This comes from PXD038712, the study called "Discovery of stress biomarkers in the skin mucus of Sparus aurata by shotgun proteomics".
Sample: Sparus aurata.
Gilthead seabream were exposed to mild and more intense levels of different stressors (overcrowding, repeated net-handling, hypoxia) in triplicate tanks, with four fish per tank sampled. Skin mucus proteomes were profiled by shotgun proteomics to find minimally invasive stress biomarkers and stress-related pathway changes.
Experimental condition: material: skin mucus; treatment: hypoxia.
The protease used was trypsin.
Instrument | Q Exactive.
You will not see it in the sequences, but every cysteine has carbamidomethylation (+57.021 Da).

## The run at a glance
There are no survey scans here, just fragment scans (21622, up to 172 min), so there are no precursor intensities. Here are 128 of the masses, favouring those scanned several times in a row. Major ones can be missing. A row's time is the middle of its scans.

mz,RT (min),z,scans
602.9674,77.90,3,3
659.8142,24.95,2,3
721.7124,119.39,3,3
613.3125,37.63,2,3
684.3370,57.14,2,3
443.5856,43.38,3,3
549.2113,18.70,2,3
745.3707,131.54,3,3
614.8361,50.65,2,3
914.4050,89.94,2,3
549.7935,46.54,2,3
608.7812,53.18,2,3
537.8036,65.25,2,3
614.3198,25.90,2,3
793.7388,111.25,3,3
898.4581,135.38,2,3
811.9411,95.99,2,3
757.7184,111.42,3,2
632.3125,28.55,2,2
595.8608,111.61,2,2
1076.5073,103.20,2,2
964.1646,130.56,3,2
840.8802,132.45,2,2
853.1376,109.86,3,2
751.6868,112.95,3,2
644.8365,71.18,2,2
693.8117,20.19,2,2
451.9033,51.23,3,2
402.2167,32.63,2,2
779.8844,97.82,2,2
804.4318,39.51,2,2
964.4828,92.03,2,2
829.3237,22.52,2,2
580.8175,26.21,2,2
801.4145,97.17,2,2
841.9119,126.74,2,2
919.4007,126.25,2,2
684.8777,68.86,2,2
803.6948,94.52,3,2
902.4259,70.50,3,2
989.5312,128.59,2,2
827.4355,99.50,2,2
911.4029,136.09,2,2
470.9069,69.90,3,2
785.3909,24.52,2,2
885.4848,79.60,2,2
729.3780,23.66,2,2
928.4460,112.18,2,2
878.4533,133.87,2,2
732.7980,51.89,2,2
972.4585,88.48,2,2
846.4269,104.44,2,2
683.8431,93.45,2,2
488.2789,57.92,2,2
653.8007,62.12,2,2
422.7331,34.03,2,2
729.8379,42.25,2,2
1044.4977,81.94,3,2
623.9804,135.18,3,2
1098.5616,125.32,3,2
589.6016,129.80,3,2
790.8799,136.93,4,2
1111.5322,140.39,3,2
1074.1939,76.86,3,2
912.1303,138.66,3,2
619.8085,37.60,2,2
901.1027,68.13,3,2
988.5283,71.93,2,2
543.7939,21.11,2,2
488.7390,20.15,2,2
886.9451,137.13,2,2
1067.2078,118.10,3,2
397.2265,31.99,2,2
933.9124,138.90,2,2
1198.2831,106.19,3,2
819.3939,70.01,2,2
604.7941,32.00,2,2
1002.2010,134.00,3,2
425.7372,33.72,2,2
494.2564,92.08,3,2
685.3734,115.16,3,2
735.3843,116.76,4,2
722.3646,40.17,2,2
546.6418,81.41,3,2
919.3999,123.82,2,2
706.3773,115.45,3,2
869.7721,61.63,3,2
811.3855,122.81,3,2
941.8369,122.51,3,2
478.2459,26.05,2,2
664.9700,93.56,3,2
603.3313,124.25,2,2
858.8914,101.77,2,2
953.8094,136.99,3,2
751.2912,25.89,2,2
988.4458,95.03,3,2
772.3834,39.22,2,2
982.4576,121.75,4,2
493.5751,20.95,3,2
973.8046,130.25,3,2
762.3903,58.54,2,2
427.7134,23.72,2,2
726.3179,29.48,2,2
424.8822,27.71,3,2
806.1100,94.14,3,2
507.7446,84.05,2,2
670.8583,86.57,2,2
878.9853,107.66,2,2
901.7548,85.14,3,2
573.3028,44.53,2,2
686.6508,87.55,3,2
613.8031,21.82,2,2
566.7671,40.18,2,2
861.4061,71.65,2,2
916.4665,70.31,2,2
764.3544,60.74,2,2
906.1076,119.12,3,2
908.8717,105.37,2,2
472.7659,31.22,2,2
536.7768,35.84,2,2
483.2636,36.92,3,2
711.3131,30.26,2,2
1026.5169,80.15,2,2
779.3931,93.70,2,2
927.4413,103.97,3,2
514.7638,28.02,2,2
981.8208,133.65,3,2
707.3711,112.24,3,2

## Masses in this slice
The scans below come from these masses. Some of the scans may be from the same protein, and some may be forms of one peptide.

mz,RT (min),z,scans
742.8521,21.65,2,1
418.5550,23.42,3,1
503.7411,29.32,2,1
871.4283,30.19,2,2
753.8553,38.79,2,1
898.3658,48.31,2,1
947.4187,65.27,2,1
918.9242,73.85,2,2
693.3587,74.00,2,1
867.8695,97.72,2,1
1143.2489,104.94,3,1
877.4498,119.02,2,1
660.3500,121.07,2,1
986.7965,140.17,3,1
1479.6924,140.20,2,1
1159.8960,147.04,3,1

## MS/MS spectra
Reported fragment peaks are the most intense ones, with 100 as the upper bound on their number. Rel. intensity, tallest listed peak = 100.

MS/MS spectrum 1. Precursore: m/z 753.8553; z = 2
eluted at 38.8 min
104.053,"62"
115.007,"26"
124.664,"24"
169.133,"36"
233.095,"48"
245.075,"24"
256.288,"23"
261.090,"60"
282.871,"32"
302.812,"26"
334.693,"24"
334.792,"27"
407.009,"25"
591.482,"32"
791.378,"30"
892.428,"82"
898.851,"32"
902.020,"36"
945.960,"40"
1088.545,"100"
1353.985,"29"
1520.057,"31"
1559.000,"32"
Putative peptide: MEGTPVTVCGTGAAR
ID confidence: 90%
Annotated peaks: 104.053 imm M, 233.095 a2, 261.090 b2, 791.378 y8, 892.428 y9, 1088.545 y11

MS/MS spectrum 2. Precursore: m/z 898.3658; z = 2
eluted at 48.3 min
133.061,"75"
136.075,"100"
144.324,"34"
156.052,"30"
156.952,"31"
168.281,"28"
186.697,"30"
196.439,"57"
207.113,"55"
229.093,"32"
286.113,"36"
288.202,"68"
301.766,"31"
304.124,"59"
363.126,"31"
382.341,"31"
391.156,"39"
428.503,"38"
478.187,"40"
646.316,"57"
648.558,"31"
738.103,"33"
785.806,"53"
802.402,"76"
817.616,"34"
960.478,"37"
Putative peptide: unknown

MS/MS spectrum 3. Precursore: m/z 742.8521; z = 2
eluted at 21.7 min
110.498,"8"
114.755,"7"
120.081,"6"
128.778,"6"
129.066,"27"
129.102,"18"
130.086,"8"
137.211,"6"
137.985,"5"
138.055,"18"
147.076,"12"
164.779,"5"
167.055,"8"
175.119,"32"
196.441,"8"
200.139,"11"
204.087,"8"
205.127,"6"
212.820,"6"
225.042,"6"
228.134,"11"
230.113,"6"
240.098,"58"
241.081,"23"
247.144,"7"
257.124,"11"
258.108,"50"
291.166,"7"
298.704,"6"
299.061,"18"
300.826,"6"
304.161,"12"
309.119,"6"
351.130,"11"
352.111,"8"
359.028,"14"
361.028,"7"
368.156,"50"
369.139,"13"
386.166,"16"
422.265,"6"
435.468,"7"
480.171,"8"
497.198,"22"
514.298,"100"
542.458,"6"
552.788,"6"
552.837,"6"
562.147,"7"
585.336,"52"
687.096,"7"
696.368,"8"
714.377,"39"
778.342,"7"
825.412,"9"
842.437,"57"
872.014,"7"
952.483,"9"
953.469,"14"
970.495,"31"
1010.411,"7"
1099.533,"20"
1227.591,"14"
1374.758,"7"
Putative peptide: EQQEQQEAPIER
ID confidence: 99%
Annotated peaks: 175.119 y1, 230.113 a2, 240.098 b2-H2O, 241.081 b2-NH3, 257.124 int QQ, 258.108 b2, 304.161 y2, 368.156 b3-H2O, 369.139 b3-NH3, 386.166 b3, 497.198 b4-H2O, 514.298 y4, 585.336 y5, 696.368 y6-H2O, 714.377 y6, 825.412 y7-NH3, 842.437 y7, 952.483 y8-H2O, 953.469 y8-NH3, 970.495 y8, 1099.533 y9, 1227.591 y10

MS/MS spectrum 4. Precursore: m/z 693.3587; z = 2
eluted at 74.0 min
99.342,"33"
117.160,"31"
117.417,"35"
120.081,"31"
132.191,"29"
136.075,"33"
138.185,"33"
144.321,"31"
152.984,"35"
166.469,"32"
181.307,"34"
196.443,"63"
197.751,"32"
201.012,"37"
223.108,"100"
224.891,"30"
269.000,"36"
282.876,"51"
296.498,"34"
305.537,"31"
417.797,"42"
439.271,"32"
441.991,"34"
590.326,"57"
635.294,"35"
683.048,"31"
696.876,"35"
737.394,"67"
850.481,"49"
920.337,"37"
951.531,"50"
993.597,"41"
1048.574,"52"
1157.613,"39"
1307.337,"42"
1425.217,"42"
Putative peptide: SYSPTLFSQTVR
ID confidence: 90%
Annotated peaks: 120.081 imm F, 136.075 imm Y, 223.108 a2, 590.326 y5, 737.394 y6, 850.481 y7, 951.531 y8, 1048.574 y9

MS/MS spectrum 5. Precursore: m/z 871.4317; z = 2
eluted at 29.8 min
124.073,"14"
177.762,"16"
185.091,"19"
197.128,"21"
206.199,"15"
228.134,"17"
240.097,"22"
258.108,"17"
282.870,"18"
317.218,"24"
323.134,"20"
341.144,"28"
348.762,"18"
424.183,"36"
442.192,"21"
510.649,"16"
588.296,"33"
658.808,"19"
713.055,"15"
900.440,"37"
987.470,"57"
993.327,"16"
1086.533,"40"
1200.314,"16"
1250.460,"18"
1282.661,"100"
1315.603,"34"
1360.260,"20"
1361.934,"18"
Putative peptide: EQTTPVVSPSQGSPEAK
ID confidence: 90%
Annotated peaks: 185.091 int SP, 197.128 int PV, 240.097 b2-H2O, 258.108 b2, 341.144 b3-H2O, 442.192 b4-H2O, 588.296 y6, 900.440 y9, 987.470 y10, 1086.533 y11, 1282.661 y13

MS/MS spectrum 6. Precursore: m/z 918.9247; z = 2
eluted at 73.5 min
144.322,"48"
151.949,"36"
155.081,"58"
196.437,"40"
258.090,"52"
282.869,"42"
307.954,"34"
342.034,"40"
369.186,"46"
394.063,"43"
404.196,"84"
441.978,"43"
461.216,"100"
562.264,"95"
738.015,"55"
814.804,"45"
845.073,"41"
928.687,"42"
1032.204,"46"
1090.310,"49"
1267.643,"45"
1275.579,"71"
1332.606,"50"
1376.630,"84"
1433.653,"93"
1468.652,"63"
Putative peptide: unknown

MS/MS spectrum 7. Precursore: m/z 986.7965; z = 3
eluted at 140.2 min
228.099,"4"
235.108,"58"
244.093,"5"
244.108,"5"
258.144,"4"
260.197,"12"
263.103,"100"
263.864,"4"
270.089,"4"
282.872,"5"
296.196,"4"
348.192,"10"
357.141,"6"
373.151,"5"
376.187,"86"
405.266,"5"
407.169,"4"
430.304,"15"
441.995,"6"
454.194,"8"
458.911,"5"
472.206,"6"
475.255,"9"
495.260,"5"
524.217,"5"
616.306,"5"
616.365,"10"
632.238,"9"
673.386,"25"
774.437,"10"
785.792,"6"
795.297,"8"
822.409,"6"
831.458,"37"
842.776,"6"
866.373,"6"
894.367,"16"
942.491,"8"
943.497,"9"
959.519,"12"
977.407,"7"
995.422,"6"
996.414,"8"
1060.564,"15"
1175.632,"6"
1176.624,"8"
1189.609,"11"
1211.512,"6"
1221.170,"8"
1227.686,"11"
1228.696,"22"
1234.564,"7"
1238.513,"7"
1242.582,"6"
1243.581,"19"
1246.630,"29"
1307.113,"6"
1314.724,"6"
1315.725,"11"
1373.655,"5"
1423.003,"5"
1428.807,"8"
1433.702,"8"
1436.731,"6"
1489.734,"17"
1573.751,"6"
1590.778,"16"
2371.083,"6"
Putative peptide: DFIVPSGTECYVTGWGETQGTGGEGILK
ID confidence: 99%
Annotated peaks: 235.108 a2, 244.093 int GGE, 244.108 int GW, 258.144 int VTG, 260.197 y2, 263.103 b2, 348.192 a3, 373.151 int WGE, 376.187 b3, 430.304 y4, 472.206 int PSGTE, 475.255 b4, 524.217 int CYVT, 616.365 y6, 632.238 int PSGTEC, 673.386 y7, 774.437 y8, 831.458 y9, 942.491 y10-NH3, 943.497 y10-NH3 iso1, 959.519 y10, 1060.564 y11, 1189.609 y12, 1242.582 y24++, 1246.630 y13, 1489.734 y15, 1573.751 y16-NH3, 1590.778 y16

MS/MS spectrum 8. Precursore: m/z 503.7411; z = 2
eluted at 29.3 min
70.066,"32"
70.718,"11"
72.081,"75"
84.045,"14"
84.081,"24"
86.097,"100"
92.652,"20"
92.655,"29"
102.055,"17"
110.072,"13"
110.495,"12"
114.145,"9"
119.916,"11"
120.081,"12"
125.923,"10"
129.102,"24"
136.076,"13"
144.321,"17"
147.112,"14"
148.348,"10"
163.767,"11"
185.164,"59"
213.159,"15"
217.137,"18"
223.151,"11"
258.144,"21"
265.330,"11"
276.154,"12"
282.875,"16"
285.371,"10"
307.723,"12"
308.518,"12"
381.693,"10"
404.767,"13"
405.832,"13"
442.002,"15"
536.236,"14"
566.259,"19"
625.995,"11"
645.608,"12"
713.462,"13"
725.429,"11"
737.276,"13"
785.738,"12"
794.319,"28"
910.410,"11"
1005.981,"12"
Putative peptide: VLEEMEEK
ID confidence: 95%
Annotated peaks: 72.081 imm V, 84.045 imm E-H2O, 84.081 imm K-NH3, 86.097 imm L/I, 102.055 imm E, 129.102 y1-H2O, 147.112 y1, 185.164 a2, 213.159 b2, 258.144 y2-H2O, 276.154 y2, 536.236 y4, 794.319 y6

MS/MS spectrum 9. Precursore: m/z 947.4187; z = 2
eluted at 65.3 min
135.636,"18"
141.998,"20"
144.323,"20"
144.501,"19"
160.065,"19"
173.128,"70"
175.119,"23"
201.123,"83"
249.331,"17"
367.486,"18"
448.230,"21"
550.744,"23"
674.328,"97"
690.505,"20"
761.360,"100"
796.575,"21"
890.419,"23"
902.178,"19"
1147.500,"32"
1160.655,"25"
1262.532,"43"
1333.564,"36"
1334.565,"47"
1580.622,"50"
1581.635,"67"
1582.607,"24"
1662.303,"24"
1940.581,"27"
Putative peptide: SIISCADEEQSPECLR
ID confidence: 99%
Annotated peaks: 173.128 a2, 175.119 y1, 201.123 b2, 448.230 y3, 674.328 y5, 761.360 y6, 1147.500 y9, 1262.532 y10, 1333.564 y11, 1334.565 y11 iso1, 1580.622 y13, 1581.635 y13 iso1

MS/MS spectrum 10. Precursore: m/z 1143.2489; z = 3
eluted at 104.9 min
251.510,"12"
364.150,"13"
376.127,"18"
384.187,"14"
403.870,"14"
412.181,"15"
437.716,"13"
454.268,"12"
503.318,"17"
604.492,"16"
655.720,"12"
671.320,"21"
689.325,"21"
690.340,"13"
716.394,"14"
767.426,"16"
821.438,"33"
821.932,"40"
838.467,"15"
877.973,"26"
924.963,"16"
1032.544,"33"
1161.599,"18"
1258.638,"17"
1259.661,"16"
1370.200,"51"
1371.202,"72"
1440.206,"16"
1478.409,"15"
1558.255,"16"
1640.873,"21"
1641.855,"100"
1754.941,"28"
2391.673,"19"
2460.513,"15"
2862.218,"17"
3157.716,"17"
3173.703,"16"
Putative peptide: SLIGCGTPQGETSANTVLPN[+0.9840]GLVQGHAYTVTGVK
ID confidence: 55%
Close rivals: none of these (confidence 45%)
Annotated peaks: 376.127 int GCGT, 384.187 int GTPQ, 412.181 int PQGE, 503.318 y5, 671.320 b7-H2O, 689.325 b7, 767.426 y7, 821.438 y16++, 838.467 y8, 877.973 y17++, 1032.544 y10, 1259.661 y12, 1370.200 y27++, 1641.855 y16, 1754.941 y17

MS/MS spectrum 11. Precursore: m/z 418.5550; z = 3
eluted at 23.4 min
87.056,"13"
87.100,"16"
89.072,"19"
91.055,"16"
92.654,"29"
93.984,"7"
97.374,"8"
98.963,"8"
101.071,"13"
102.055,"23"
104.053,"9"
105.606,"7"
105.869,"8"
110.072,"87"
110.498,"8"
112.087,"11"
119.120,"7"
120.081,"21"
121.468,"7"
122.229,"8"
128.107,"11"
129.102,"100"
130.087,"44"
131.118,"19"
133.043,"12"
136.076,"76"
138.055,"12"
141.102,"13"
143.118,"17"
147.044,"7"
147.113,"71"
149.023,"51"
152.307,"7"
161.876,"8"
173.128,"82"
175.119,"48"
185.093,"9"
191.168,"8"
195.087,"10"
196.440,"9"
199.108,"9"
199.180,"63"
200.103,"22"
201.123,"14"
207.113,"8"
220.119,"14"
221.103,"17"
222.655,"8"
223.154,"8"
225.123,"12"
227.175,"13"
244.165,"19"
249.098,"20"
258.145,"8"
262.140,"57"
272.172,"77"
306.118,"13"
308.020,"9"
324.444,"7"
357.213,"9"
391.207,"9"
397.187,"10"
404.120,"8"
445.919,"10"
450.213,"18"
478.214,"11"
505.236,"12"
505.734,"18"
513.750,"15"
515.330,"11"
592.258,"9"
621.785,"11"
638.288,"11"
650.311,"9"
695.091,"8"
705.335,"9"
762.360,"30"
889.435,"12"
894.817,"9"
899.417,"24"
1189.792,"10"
Putative peptide: LLQHGLNTDDK
ID confidence: 99%
Annotated peaks: 87.056 imm N, 101.071 imm Q, 110.072 imm H, 129.102 y1-H2O, 130.087 y1-NH3, 147.113 y1, 199.180 a2, 227.175 b2, 262.140 y2, 450.213 y8++, 478.214 y4, 505.236 y9-H2O++, 505.734 y9-NH3++, 592.258 y5, 705.335 y6, 762.360 y7, 899.417 y8

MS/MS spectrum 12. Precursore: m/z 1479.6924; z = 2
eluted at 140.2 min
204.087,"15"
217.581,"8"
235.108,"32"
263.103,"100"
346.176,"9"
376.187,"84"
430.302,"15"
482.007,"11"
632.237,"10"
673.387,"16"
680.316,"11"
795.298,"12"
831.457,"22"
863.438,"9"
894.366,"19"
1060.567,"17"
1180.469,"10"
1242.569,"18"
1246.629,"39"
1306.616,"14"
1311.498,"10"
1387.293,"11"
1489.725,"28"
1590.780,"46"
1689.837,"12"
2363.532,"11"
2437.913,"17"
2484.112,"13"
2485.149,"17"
Same neutral mass as scan 7, at another charge and at about the same time. Recurring here: scan 7's y4, y7, y9, y11, y13, y15, y16 and y24++.
Putative peptide: DFIVPSGTECYVTGWGETQGTGGEGILK
ID confidence: 90%
Annotated peaks: 235.108 a2, 263.103 b2, 376.187 b3, 430.302 y4, 632.237 int PSGTEC, 673.387 y7, 831.457 y9, 1060.567 y11, 1242.569 y24++, 1246.629 y13, 1489.725 y15, 1590.780 y16, 1689.837 y17, 2484.112 y24

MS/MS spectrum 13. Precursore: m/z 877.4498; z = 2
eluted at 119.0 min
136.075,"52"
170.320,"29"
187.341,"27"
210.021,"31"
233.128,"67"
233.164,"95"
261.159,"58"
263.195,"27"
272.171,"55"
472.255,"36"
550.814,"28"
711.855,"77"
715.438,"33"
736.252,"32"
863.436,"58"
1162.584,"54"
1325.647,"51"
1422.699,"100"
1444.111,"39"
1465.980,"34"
Putative peptide: LFAPYGEINTCSLLR
ID confidence: 90%
Annotated peaks: 136.075 imm Y, 233.164 a2, 261.159 b2, 711.855 y12++, 863.436 y7, 1162.584 y10, 1325.647 y11, 1422.699 y12

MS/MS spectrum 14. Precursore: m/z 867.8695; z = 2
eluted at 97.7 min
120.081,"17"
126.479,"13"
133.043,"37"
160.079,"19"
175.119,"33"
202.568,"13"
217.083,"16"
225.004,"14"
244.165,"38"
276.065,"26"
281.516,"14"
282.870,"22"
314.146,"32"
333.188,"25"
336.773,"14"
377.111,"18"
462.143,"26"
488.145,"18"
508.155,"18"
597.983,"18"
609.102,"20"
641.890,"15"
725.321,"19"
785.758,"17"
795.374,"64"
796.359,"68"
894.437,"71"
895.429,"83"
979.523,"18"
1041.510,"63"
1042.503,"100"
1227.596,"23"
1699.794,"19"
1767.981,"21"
Putative peptide: MTCDWFVANYNSAR
ID confidence: 90%
Annotated peaks: 120.081 imm F, 133.043 imm C(cam), 175.119 y1, 333.188 y3, 377.111 int TCD, 462.143 int CDW, 508.155 b4, 795.374 y7, 894.437 y8, 1041.510 y9, 1227.596 y10

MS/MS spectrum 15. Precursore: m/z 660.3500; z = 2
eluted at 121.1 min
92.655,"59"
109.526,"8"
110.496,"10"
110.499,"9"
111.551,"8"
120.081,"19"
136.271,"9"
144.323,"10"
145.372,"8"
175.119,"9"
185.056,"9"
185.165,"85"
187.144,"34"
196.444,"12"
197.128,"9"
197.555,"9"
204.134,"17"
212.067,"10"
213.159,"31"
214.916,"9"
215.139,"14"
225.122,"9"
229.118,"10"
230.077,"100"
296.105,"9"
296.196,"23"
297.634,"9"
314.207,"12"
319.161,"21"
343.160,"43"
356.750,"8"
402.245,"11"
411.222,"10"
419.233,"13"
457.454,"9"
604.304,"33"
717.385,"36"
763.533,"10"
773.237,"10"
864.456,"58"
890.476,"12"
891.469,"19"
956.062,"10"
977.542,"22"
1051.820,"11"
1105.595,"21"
Putative peptide: DNLLFLSDNLR
ID confidence: 99%
Annotated peaks: 120.081 imm F, 175.119 y1, 212.067 b2-H2O, 230.077 b2, 343.160 b3, 402.245 y3, 604.304 y5, 717.385 y6, 864.456 y7, 977.542 y8

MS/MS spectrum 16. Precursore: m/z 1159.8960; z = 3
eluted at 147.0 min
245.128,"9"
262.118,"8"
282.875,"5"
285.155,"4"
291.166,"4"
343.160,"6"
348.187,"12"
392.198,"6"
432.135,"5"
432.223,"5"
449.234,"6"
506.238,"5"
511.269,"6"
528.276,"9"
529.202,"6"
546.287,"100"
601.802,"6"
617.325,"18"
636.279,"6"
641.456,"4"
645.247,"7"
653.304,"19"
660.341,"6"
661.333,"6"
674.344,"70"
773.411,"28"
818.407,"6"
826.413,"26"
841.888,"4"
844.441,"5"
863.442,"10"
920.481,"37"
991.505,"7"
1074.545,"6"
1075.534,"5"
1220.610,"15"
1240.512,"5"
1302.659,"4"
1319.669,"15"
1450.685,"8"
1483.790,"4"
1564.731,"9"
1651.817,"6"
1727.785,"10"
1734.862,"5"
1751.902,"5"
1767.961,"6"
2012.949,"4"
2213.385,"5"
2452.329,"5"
Putative peptide: FPFFNPIQTQVFNAVYNSDDNVFVGAPTGSGK
ID confidence: 98%
Annotated peaks: 245.128 b2, 262.118 int FN, 285.155 int NAV, 291.166 y3, 343.160 int PTGS, 348.187 y4, 392.198 b3, 432.135 int NSDD, 432.223 int VFNA, 449.234 y5, 506.238 int PFFN, 528.276 y6-H2O, 546.287 y6, 617.325 y7, 636.279 b5-NH3, 653.304 b5, 674.344 y8, 773.411 y9, 863.442 b7, 920.481 y10, 991.505 b8, 1074.545 b9-H2O, 1220.610 b10, 1302.659 b11-NH3, 1319.669 b11, 1450.685 y15, 1564.731 y16, 1651.817 b14, 1727.785 y17

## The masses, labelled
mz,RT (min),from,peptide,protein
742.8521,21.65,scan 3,EQQEQQEAPIER,RABGAP1
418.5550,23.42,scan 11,LLQHGLNTDDK,IPO9
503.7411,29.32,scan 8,VLEEMEEK,G3BP2
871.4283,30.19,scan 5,EQTTPVVSPSQGSPEAK,TCEA1
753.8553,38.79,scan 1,MEGTPVTVCGTGAAR,GFUS
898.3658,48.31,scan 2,no label,-
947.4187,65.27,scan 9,SIISCADEEQSPECLR,a variant or close relative of AIG1-type G domain-containing protein (A0A671UDH9)
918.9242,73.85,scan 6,no label,-
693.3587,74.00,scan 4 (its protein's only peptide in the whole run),SYSPTLFSQTVR,UBE4A (rests on one peptide)
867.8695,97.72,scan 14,MTCDWFVANYNSAR,GFUS
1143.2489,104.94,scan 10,SLIGCGTPQGETSANTVLPN[+0.9840]GLVQGHAYTVTGVK (uncertain),"Zgc:136872 (A0A671WTC6), if the peptide is right"
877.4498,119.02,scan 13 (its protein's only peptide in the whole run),LFAPYGEINTCSLLR,RNA-binding protein 14 (A0A671VI61) (rests on one peptide)
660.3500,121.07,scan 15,DNLLFLSDNLR,GFUS
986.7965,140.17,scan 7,DFIVPSGTECYVTGWGETQGTGGEGILK,PLG
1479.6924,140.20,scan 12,DFIVPSGTECYVTGWGETQGTGGEGILK,PLG
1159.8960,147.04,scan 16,FPFFNPIQTQVFNAVYNSDDNVFVGAPTGSGK,SNRNP200

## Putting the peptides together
- Scans 1, 14 and 15: 3 peptides of GDP-L-fucose synthase (GFUS, A0A671UV42). These scans cover residues 157-167, 275-289 and 382-395 of its 396 residues.